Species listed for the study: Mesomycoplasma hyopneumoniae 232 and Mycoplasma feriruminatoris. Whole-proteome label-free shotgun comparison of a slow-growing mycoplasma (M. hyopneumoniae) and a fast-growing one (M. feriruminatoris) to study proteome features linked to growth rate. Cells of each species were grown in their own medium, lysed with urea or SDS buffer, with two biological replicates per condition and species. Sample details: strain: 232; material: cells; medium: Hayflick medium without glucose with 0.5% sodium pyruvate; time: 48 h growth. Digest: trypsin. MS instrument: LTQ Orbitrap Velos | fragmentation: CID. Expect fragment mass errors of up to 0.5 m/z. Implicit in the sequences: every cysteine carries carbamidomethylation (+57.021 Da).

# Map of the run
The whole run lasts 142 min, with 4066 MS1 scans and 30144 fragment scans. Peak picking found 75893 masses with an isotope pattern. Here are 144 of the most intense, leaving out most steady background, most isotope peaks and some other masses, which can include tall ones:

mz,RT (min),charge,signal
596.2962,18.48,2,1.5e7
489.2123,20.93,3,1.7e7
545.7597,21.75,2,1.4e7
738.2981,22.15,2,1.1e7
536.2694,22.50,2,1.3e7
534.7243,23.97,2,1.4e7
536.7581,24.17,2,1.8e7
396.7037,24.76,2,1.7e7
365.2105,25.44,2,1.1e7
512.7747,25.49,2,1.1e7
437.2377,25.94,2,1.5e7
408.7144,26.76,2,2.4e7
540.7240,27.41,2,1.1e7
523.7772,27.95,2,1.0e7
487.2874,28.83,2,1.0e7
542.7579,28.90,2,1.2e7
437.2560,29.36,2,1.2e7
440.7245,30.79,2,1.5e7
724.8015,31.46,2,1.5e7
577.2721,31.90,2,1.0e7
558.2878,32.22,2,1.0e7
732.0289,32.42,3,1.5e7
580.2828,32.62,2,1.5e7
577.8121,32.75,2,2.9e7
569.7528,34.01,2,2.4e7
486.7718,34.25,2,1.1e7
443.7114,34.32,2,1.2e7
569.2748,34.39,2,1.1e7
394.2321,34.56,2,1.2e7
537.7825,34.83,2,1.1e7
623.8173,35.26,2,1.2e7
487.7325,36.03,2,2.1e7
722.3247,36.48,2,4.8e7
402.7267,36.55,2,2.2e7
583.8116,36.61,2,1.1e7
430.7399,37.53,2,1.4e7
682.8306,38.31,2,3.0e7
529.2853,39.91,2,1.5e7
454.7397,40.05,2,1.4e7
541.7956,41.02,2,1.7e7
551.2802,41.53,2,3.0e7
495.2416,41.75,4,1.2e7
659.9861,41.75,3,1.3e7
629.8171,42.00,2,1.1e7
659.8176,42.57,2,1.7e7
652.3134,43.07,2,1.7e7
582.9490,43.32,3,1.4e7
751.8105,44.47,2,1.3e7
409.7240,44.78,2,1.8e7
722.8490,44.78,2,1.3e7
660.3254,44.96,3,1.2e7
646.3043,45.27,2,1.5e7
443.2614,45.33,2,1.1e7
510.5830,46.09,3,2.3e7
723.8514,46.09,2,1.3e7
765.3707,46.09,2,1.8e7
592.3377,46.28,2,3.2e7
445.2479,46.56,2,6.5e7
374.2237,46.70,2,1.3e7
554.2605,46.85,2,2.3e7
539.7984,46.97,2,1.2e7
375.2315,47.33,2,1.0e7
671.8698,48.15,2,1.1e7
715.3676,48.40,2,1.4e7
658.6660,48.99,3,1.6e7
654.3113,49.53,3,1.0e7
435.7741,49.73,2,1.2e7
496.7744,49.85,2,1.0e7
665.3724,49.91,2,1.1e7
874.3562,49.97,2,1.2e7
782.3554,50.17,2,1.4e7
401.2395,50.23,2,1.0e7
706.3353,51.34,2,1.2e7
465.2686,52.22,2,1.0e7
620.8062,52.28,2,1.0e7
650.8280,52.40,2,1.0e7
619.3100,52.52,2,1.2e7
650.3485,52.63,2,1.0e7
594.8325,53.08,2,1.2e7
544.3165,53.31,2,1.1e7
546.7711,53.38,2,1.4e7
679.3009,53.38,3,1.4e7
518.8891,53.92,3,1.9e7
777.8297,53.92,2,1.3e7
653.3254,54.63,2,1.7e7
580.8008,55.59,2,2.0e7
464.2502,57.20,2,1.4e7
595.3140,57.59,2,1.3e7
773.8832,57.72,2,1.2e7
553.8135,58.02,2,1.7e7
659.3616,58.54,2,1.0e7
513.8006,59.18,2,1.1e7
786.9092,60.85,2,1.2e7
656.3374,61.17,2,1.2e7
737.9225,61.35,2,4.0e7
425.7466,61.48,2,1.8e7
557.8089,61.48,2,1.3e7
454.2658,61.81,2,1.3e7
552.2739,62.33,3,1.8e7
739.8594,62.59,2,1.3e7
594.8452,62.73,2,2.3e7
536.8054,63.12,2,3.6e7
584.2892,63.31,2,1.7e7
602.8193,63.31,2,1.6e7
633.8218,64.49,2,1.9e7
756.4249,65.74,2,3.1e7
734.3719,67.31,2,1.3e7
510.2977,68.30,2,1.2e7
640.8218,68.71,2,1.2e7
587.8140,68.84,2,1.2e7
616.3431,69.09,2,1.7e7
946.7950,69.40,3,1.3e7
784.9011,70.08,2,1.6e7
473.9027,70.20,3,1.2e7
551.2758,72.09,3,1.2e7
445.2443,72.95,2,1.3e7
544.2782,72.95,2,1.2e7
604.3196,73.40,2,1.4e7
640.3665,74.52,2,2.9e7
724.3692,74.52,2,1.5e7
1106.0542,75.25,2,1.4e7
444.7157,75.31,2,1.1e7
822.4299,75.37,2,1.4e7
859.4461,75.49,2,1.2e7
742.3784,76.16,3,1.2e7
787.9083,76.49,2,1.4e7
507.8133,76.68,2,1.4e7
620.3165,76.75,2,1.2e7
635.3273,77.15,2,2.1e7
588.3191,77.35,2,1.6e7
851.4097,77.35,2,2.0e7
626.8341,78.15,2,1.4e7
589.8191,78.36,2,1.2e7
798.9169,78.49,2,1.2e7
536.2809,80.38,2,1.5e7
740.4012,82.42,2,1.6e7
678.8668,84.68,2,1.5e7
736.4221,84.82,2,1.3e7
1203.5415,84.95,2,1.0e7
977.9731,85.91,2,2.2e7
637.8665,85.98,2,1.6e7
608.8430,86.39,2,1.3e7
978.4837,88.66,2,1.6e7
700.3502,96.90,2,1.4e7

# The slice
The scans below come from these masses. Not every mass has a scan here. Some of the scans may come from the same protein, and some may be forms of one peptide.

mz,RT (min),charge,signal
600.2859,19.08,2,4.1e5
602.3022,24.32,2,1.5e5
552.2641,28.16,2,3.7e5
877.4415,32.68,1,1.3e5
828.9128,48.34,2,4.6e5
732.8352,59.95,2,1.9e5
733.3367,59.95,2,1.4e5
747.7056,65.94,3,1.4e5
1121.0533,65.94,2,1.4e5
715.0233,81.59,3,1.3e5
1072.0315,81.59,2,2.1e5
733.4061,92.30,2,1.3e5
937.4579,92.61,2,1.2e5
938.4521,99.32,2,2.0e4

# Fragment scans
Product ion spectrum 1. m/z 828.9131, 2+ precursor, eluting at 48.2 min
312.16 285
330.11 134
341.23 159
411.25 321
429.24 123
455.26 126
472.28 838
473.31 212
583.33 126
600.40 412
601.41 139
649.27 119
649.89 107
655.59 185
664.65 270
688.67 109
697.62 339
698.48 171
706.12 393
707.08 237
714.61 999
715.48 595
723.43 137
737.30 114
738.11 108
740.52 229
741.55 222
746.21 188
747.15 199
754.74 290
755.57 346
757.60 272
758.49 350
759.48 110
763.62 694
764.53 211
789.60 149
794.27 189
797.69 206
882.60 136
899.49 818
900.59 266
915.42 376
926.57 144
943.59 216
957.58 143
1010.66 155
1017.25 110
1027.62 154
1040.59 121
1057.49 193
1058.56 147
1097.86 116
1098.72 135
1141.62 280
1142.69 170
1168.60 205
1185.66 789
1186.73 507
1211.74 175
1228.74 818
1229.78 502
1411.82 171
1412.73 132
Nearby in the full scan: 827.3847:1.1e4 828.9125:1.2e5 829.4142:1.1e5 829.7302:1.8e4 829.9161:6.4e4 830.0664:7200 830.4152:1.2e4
Fragment annotation: 312.16 (b3-H2O); 330.11 (b3); 411.25 (b4-H2O); 429.24 (b4); 455.26 (y4-NH3); 472.28 (y4); 473.31 (y4 isotope); 583.33 (y5-NH3); 600.40 (y5); 601.41 (y5 isotope); 664.65 (y12++); 714.61 (y6); 715.48 (y6 isotope); 758.49 (b7); 759.48 (b7 isotope); 763.62 (b14++); 899.49 (y8); 900.59 (y8 isotope); 926.57 (b9-NH3); 943.59 (b9); 1027.62 (y9); 1040.59 (b10-NH3); 1057.49 (b10); 1058.56 (b10 isotope); 1141.62 (y10); 1142.69 (y10 isotope); 1168.60 (b11-NH3); 1185.66 (b11); 1186.73 (b11 isotope); 1228.74 (y11); 1229.78 (y11 isotope); 1411.82 (b13); 1412.73 (b13 isotope)
Candidate sequences:
- DITVSNQGQNKPENL: 0.99
Protein: Uncharacterized protein (mhp279, Q601C3, Mesomycoplasma hyopneumoniae)

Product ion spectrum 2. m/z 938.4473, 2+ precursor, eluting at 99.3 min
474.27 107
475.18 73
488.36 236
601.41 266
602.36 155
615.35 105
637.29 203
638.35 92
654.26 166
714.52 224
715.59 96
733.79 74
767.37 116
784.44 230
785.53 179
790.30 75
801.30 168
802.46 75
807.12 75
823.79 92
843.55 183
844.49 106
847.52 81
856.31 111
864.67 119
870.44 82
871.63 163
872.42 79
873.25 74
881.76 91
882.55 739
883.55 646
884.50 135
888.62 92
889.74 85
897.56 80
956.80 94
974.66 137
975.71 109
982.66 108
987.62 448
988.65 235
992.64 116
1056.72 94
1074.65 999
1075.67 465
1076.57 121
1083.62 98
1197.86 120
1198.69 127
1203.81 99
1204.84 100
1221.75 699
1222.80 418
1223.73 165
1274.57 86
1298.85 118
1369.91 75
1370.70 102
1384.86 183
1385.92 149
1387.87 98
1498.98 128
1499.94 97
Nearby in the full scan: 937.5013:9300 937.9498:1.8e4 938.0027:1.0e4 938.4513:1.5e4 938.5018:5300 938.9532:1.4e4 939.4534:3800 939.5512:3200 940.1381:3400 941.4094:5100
Fragment annotation: 474.27 (b4-NH3); 488.36 (y4); 601.41 (y5); 637.29 (b5-NH3); 638.35 (b5-NH3 isotope); 654.26 (b5); 714.52 (y6); 715.59 (y6 isotope); 784.44 (b6-NH3); 801.30 (b6); 802.46 (b6 isotope); 843.55 (y7); 844.49 (y7 isotope); 870.44 (b7-H2O); 987.62 (y9); 988.65 (y9 isotope); 1074.65 (y10); 1075.67 (y10 isotope); 1221.75 (y11); 1222.80 (y11 isotope); 1274.57 (b11); 1370.70 (b12-NH3); 1384.86 (y12); 1385.92 (y12 isotope)
Candidate sequences:
- N[Deamidated]NFNYFSGSEIINNLK with an M+1 precursor: 0.90
Protein: Uncharacterized protein (mhp279, Q601C3, Mesomycoplasma hyopneumoniae)

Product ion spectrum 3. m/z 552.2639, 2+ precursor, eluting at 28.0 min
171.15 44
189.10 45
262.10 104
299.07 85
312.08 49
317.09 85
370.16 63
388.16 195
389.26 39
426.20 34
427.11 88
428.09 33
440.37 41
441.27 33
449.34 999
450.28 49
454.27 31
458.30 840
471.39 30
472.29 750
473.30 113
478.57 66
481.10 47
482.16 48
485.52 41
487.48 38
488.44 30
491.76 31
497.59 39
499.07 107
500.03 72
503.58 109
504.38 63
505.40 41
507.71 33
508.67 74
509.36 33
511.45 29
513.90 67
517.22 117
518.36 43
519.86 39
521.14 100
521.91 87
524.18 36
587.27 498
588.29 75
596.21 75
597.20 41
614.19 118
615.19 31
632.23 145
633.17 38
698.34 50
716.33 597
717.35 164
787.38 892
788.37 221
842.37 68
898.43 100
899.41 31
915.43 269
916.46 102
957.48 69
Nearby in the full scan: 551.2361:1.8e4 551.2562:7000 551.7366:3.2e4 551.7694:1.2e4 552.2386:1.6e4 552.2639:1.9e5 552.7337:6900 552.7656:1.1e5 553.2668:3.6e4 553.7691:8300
Fragment annotation: 171.15 (b2-H2O); 189.10 (b2); 262.10 (y2); 299.07 (b3-H2O); 317.09 (b3); 370.16 (b4-H2O); 388.16 (b4); 389.26 (b4 isotope); 449.34 (y8-H2O++); 454.27 (y4-H2O); 458.30 (y8++); 472.29 (y4); 473.30 (y4 isotope); 517.22 (b5); 518.36 (b5 isotope); 587.27 (y5); 588.29 (y5 isotope); 614.19 (b6-H2O); 632.23 (b6); 633.17 (b6 isotope); 698.34 (y6-H2O); 716.33 (y6); 717.35 (y6 isotope); 787.38 (y7); 788.37 (y7 isotope); 842.37 (b8); 898.43 (y8-NH3); 899.41 (y8-NH3 isotope); 915.43 (y8); 916.46 (y8 isotope); 957.48 (b9)
Candidate sequences:
- STQAEDPIDK: 0.99
Protein: Uncharacterized protein (mhp279, Q601C3, Mesomycoplasma hyopneumoniae)

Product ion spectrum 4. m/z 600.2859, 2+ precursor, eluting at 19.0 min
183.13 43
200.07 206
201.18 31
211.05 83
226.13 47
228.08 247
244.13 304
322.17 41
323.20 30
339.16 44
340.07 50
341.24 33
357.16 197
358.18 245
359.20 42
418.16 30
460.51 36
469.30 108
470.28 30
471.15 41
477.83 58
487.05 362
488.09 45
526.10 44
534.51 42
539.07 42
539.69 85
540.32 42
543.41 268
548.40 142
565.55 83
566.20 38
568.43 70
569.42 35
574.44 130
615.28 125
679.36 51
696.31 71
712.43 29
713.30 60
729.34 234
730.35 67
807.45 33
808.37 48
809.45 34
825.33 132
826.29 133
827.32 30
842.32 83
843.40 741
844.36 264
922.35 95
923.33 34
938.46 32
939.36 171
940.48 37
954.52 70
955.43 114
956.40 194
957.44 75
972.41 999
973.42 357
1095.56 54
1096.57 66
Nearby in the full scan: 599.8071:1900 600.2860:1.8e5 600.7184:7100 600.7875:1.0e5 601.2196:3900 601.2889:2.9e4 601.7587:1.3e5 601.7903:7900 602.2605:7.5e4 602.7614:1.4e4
Fragment annotation: 200.07 (a2); 211.05 (b2-NH3); 226.13 (y2-H2O); 228.08 (b2); 244.13 (y2); 339.16 (b3-H2O); 340.07 (b3-NH3); 357.16 (b3); 358.18 (y3); 359.20 (y3 isotope); 469.30 (y4-H2O); 471.15 (b4); 487.05 (y4 or y8++); 543.41 (y9++); 615.28 (y5); 696.31 (b6-NH3); 713.30 (b6); 729.34 (y6); 730.35 (y6 isotope); 825.33 (b7-NH3 or y7-H2O); 826.29 (y7-NH3); 827.32 (y7-NH3 isotope); 842.32 (b7); 843.40 (y7); 844.36 (y7 isotope); 938.46 (b8-H2O); 939.36 (b8-NH3); 940.48 (b8-NH3 isotope); 955.43 (y8-NH3); 956.40 (b8); 957.44 (b8 isotope); 972.41 (y8); 973.42 (y8 isotope)
Candidate sequences:
- NLENNQENPK: 0.99
Protein: Uncharacterized protein (mhp279, Q601C3, Mesomycoplasma hyopneumoniae)

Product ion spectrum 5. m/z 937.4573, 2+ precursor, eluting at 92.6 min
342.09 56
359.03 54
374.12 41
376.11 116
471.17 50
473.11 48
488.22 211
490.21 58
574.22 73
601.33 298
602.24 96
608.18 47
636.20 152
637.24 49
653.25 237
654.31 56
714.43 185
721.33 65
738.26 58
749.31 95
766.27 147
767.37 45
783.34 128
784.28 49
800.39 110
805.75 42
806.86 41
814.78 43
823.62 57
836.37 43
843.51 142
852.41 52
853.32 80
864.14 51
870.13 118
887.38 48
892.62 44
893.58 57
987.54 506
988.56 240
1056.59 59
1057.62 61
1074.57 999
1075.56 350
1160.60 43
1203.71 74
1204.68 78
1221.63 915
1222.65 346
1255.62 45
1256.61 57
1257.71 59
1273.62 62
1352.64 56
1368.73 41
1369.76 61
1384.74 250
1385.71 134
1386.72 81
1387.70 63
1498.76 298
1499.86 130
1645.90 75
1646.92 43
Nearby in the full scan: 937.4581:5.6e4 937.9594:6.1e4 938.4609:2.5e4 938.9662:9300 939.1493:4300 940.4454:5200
Fragment annotation: 359.03 (b3-NH3); 374.12 (y3); 376.11 (b3); 471.17 (y4-NH3); 473.11 (b4-NH3); 488.22 (y4); 490.21 (b4); 601.33 (y5); 602.24 (y5 isotope); 636.20 (b5-NH3); 637.24 (b5-NH3 isotope); 653.25 (b5); 654.31 (b5 isotope); 714.43 (y6); 783.34 (b6-NH3); 784.28 (b6-NH3 isotope); 800.39 (b6); 823.62 (y14++); 843.51 (y7); 887.38 (b7); 987.54 (y9); 988.56 (y9 isotope); 1056.59 (y10-H2O); 1057.62 (y10-NH3); 1074.57 (y10); 1075.56 (y10 isotope); 1160.60 (b10); 1203.71 (y11-H2O); 1204.68 (y11-NH3); 1221.63 (y11); 1222.65 (y11 isotope); 1255.62 (b11-H2O); 1256.61 (b11-NH3); 1273.62 (b11); 1368.73 (b12-H2O); 1384.74 (y12); 1385.71 (y12 isotope); 1498.76 (y13); 1499.86 (y13 isotope); 1645.90 (y14); 1646.92 (y14 isotope)
Candidate sequences:
- NNFNYFSGSEIINNLK: 0.99
Protein: Uncharacterized protein (mhp279, Q601C3, Mesomycoplasma hyopneumoniae)

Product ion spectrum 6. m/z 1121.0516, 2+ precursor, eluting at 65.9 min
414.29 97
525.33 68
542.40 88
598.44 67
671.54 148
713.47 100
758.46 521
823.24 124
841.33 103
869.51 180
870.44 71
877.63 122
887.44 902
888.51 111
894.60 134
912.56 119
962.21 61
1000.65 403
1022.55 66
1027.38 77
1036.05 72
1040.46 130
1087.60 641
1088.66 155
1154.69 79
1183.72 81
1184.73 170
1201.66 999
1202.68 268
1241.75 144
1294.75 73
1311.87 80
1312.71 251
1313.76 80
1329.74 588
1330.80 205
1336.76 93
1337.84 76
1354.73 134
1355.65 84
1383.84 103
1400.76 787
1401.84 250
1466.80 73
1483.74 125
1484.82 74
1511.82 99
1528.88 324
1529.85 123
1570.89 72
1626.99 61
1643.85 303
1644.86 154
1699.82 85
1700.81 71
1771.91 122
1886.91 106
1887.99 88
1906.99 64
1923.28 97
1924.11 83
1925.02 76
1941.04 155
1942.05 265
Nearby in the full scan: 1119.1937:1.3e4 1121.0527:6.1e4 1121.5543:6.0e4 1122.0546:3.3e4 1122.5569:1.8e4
Fragment annotation: 414.29 (y4); 525.33 (y5-NH3); 542.40 (y5); 598.44 (b6); 671.54 (y6); 713.47 (b7); 758.46 (y7); 841.33 (b8); 869.51 (y8-H2O); 877.63 (y16-H2O++); 887.44 (y8); 888.51 (y8 isotope); 894.60 (b9-H2O); 912.56 (b9); 1000.65 (y9); 1022.55 (b10-H2O); 1036.05 (y19++); 1040.46 (b10); 1087.60 (y10); 1088.66 (y10 isotope); 1154.69 (b11); 1183.72 (y11-H2O); 1184.73 (y11-NH3); 1201.66 (y11); 1202.68 (y11 isotope); 1241.75 (b12); 1312.71 (y12-NH3); 1313.76 (y12-NH3 isotope); 1329.74 (y12); 1330.80 (y12 isotope); 1336.76 (b13-H2O); 1354.73 (b13); 1355.65 (b13 isotope); 1400.76 (y13); 1401.84 (y13 isotope); 1466.80 (b14-NH3); 1483.74 (b14); 1484.82 (b14 isotope); 1511.82 (y14-NH3); 1528.88 (y14); 1529.85 (y14 isotope); 1570.89 (b15); 1643.85 (y15); 1644.86 (y15 isotope); 1699.82 (b16); 1700.81 (b16 isotope); 1771.91 (y16); 1886.91 (y17); 1887.99 (y17 isotope); 1941.04 (b18)
Candidate sequences:
- GLIADQDQAQNSIESEQLGPK: 0.99
Protein: Uncharacterized protein (mhp279, Q601C3, Mesomycoplasma hyopneumoniae)

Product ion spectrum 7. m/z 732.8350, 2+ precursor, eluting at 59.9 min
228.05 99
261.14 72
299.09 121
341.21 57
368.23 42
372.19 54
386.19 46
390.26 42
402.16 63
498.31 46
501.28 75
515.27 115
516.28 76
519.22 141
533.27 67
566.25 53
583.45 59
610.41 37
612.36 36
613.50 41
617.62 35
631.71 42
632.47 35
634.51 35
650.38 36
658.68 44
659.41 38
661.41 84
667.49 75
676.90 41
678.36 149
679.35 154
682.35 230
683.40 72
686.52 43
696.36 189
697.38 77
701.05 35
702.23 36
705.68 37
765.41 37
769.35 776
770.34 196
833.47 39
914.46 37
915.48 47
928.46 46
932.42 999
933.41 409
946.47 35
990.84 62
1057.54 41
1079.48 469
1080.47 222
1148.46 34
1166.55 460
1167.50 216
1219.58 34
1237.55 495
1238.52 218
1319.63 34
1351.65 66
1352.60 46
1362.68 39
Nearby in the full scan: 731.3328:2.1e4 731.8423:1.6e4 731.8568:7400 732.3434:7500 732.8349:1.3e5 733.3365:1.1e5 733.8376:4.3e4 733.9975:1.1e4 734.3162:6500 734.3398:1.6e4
Fragment annotation: 228.05 (b2); 261.14 (y2); 299.09 (b3); 368.23 (b4-H2O); 372.19 (y3-H2O); 386.19 (b4); 390.26 (y3); 501.28 (y4-H2O); 515.27 (b5-H2O); 519.22 (y4); 533.27 (b5); 678.36 (b6-H2O); 679.35 (b6-NH3); 682.35 (y5); 683.40 (y5 isotope); 696.36 (b6); 697.38 (b6 isotope); 765.41 (b7-H2O); 769.35 (y6); 770.34 (y6 isotope); 914.46 (y7-H2O); 915.48 (y7-NH3); 928.46 (b8-H2O); 932.42 (y7); 933.41 (y7 isotope); 946.47 (b8); 1057.54 (b9-H2O); 1079.48 (y8); 1080.47 (y8 isotope); 1148.46 (y9-H2O); 1166.55 (y9); 1167.50 (y9 isotope); 1219.58 (y10-H2O); 1237.55 (y10); 1238.52 (y10 isotope); 1351.65 (y11); 1352.60 (y11 isotope)
Candidate sequences:
- INASFYSYEENK: 0.99
Protein: Uncharacterized protein (mhp279, Q601C3, Mesomycoplasma hyopneumoniae)

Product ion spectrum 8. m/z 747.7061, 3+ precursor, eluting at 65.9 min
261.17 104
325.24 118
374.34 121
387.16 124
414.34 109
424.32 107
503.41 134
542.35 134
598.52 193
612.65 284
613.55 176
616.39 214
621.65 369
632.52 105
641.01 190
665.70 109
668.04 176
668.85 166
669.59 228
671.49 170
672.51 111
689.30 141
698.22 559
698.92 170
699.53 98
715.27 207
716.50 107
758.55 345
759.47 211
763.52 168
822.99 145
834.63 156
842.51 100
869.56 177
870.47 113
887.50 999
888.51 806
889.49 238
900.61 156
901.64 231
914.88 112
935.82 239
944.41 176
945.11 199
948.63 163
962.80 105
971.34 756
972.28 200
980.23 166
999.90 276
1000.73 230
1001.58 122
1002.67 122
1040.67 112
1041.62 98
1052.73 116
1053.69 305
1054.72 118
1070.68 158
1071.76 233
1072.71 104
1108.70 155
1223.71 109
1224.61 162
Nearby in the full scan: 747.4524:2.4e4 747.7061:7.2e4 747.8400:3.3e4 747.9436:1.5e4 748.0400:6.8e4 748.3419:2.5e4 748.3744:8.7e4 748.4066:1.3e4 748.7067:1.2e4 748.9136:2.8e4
The same neutral mass as scan 6, at another charge and at about the same time. Shared peaks include scan 6's b6, b10, y4, y5, y6, y7 and y8.
Fragment annotation: 414.34 (y4); 542.35 (y5); 598.52 (b6); 612.65 (b12-H2O++); 621.65 (b12++); 665.70 (y12++); 671.49 (y6); 758.55 (y7); 759.47 (y7 isotope); 869.56 (y8-H2O); 870.47 (y8-H2O isotope); 887.50 (y8); 914.88 (b17++); 944.41 (y17++); 971.34 (b18++); 999.90 (b19++); 1040.67 (b10)
Candidate sequences:
- GLIADQDQAQNSIESEQLGPK: 0.99
Protein: Uncharacterized protein (mhp279, Q601C3, Mesomycoplasma hyopneumoniae)

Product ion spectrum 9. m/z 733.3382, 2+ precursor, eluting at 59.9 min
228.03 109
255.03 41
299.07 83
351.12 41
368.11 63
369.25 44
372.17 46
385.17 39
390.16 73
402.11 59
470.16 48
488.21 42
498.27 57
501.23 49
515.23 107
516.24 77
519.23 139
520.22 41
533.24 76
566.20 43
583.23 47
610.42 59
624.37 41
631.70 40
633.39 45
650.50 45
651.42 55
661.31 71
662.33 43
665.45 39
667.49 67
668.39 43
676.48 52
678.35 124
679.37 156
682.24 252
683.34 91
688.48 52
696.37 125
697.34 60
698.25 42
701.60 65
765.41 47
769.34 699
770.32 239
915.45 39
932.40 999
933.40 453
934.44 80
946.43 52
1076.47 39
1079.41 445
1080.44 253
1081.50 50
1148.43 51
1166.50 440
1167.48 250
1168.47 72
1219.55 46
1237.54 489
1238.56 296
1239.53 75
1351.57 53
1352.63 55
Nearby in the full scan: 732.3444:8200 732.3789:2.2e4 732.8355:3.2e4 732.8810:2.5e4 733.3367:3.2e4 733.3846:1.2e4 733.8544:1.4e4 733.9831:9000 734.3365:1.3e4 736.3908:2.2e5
Fragment annotation: 228.03 (b2); 299.07 (b3); 368.11 (b4-H2O); 372.17 (y3-H2O); 385.17 (y6++); 390.16 (y3); 501.23 (y4-H2O); 515.23 (b5-H2O); 519.23 (y4); 520.22 (y4 isotope); 533.24 (b5); 678.35 (b6-H2O); 679.37 (b6-NH3); 682.24 (y5); 683.34 (y5 isotope); 696.37 (b6); 697.34 (b6 isotope); 765.41 (b7-H2O); 769.34 (y6); 770.32 (y6 isotope); 915.45 (y7-NH3); 932.40 (y7); 933.40 (y7 isotope); 946.43 (b8); 1079.41 (y8); 1080.44 (y8 isotope); 1148.43 (y9-H2O); 1166.50 (y9); 1167.48 (y9 isotope); 1219.55 (y10-H2O); 1237.54 (y10); 1238.56 (y10 isotope); 1351.57 (y11); 1352.63 (y11 isotope)
Candidate sequences:
- INASFYSYEENK with an M+1 precursor: 0.99
Protein: Uncharacterized protein (mhp279, Q601C3, Mesomycoplasma hyopneumoniae)

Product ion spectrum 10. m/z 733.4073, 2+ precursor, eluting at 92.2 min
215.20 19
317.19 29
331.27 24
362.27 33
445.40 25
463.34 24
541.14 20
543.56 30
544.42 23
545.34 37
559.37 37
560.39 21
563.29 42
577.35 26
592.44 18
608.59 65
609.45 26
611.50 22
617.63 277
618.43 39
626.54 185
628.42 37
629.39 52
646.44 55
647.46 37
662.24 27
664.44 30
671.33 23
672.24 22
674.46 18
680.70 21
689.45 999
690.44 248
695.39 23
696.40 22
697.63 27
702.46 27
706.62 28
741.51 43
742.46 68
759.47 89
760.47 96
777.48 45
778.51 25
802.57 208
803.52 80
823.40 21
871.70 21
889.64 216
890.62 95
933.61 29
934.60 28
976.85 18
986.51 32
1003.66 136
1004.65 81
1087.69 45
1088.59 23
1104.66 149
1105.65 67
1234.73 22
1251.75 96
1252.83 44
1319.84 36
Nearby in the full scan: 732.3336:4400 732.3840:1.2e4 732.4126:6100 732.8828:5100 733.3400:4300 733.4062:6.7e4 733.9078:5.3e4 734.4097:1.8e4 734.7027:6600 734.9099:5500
Fragment annotation: 215.20 (b2); 331.27 (y3); 362.27 (b3); 463.34 (b4); 559.37 (b5-H2O); 577.35 (b5); 592.44 (y5); 617.63 (y11-H2O++); 626.54 (y11++); 646.44 (b6-H2O); 664.44 (b6); 689.45 (y6); 690.44 (y6 isotope); 759.47 (b7-H2O); 760.47 (b7-NH3); 777.48 (b7); 778.51 (b7 isotope); 802.57 (y7); 803.52 (y7 isotope); 889.64 (y8); 890.62 (y8 isotope); 986.51 (y9-NH3); 1003.66 (y9); 1004.65 (y9 isotope); 1087.69 (y10-NH3); 1088.59 (y10-NH3 isotope); 1104.66 (y10); 1105.65 (y10 isotope); 1234.73 (y11-NH3); 1251.75 (y11); 1252.83 (y11 isotope); 1319.84 (b12)
Candidate sequences:
- TLFTNSLPNFAIK: 0.99
Protein: Uncharacterized protein (mhp279, Q601C3, Mesomycoplasma hyopneumoniae)

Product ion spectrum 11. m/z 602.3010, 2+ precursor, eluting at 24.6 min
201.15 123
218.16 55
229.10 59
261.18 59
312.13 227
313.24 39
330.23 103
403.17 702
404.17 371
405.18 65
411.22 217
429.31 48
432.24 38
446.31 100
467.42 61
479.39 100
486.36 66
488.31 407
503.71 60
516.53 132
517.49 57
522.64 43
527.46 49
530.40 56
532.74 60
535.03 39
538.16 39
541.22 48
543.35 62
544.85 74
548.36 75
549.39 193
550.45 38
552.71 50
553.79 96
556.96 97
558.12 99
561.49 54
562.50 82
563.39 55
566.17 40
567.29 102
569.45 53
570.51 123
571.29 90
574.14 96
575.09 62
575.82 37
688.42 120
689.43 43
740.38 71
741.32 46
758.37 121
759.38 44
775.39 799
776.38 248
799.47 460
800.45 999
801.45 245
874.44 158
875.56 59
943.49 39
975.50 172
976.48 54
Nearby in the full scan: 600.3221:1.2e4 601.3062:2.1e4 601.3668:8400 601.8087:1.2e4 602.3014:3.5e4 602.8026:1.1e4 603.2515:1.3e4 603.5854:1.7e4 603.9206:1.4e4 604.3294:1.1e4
Compared with scan 1, this peptide measures about 453.22 Da lighter. The peaks in common include that scan's b3, b7 and b9. Moved by the same mass: scan 1's y6 to 261.18 (y2 here), y8 to 446.31 (y4 here), y10 to 688.42 (y6 here), y11 to 775.39 (y7 here).
Fragment annotation: 201.15 (a2); 229.10 (b2); 261.18 (y2); 312.13 (b3-H2O); 330.23 (b3); 411.22 (b4-H2O); 446.31 (y4); 479.39 (y9-H2O++); 488.31 (y9++); 544.85 (y10++); 688.42 (y6); 689.43 (y6 isotope); 740.38 (b7-H2O); 758.37 (b7); 759.38 (b7 isotope); 775.39 (y7); 776.38 (y7 isotope); 874.44 (y8); 875.56 (y8 isotope); 943.49 (b9); 975.50 (y9); 976.48 (y9 isotope)
Candidate sequences:
- DITVSNQGQNK: 0.99
Protein: Uncharacterized protein (mhp279, Q601C3, Mesomycoplasma hyopneumoniae)

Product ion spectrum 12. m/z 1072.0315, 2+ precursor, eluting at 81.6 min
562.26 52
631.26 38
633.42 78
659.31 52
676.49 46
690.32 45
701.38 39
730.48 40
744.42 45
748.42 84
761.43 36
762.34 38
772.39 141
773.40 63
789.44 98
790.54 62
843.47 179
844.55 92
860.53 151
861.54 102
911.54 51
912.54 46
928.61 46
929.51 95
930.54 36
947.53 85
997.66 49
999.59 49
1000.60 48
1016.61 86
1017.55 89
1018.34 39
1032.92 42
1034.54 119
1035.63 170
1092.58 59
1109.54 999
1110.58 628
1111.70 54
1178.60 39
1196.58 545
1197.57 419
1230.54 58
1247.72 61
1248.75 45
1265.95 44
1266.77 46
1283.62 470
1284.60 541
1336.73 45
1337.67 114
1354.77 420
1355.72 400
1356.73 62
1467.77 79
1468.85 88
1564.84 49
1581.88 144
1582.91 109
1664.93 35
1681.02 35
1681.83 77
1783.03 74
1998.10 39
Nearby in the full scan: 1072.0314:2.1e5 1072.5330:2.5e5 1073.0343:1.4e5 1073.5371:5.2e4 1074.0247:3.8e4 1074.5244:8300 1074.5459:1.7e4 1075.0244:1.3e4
Fragment annotation: 562.26 (b5); 633.42 (y6); 659.31 (b6-NH3); 676.49 (b6); 730.48 (y7-H2O); 748.42 (y7); 761.43 (a7); 772.39 (b7-NH3); 773.40 (b7-NH3 isotope); 789.44 (b7); 790.54 (b7 isotope); 843.47 (b8-NH3); 844.55 (b8-NH3 isotope); 860.53 (b8); 861.54 (b8 isotope); 911.54 (y8); 929.51 (b9-H2O); 947.53 (b9); 1016.61 (b10-H2O); 1017.55 (b10-NH3); 1034.54 (b10); 1092.58 (y10-NH3); 1109.54 (y10); 1110.58 (y10 isotope); 1178.60 (y11-H2O); 1196.58 (y11); 1197.57 (y11 isotope); 1283.62 (y12); 1336.73 (y13-H2O); 1337.67 (y13-NH3); 1354.77 (y13); 1355.72 (y13 isotope); 1467.77 (y14); 1468.85 (y14 isotope); 1564.84 (y15-NH3); 1581.88 (y15); 1582.91 (y15 isotope); 1681.02 (y16)
Candidate sequences:
- GYEIVNLASSPTYDSLASQK: 0.99
Protein: Uncharacterized protein (mhp279, Q601C3, Mesomycoplasma hyopneumoniae)

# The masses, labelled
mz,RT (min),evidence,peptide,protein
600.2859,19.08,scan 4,NLENNQENPK,mhp279
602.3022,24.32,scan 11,DITVSNQGQNK,mhp279
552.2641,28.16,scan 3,STQAEDPIDK,mhp279
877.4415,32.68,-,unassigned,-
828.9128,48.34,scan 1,DITVSNQGQNKPENL,mhp279
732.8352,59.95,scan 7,INASFYSYEENK,mhp279
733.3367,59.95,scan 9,INASFYSYEENK with an M+1 precursor,mhp279
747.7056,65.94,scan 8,GLIADQDQAQNSIESEQLGPK,mhp279
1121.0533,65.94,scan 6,GLIADQDQAQNSIESEQLGPK,mhp279
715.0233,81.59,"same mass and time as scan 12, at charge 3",GYEIVNLASSPTYDSLASQK,mhp279
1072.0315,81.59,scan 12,GYEIVNLASSPTYDSLASQK,mhp279
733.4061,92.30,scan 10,TLFTNSLPNFAIK,mhp279
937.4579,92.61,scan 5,NNFNYFSGSEIINNLK,mhp279
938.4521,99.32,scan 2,N[Deamidated]NFNYFSGSEIINNLK with an M+1 precursor,mhp279

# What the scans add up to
- Scans 1, 2, 3, 4, 5, 6, 7, 8, 9, 10, 11 and 12: 9 peptides of Uncharacterized protein (mhp279, Q601C3, Mesomycoplasma hyopneumoniae). These scans cover residues 356-368, 395-440, 458-467, 512-527, 529-540 and 545-564 of its 976 residues.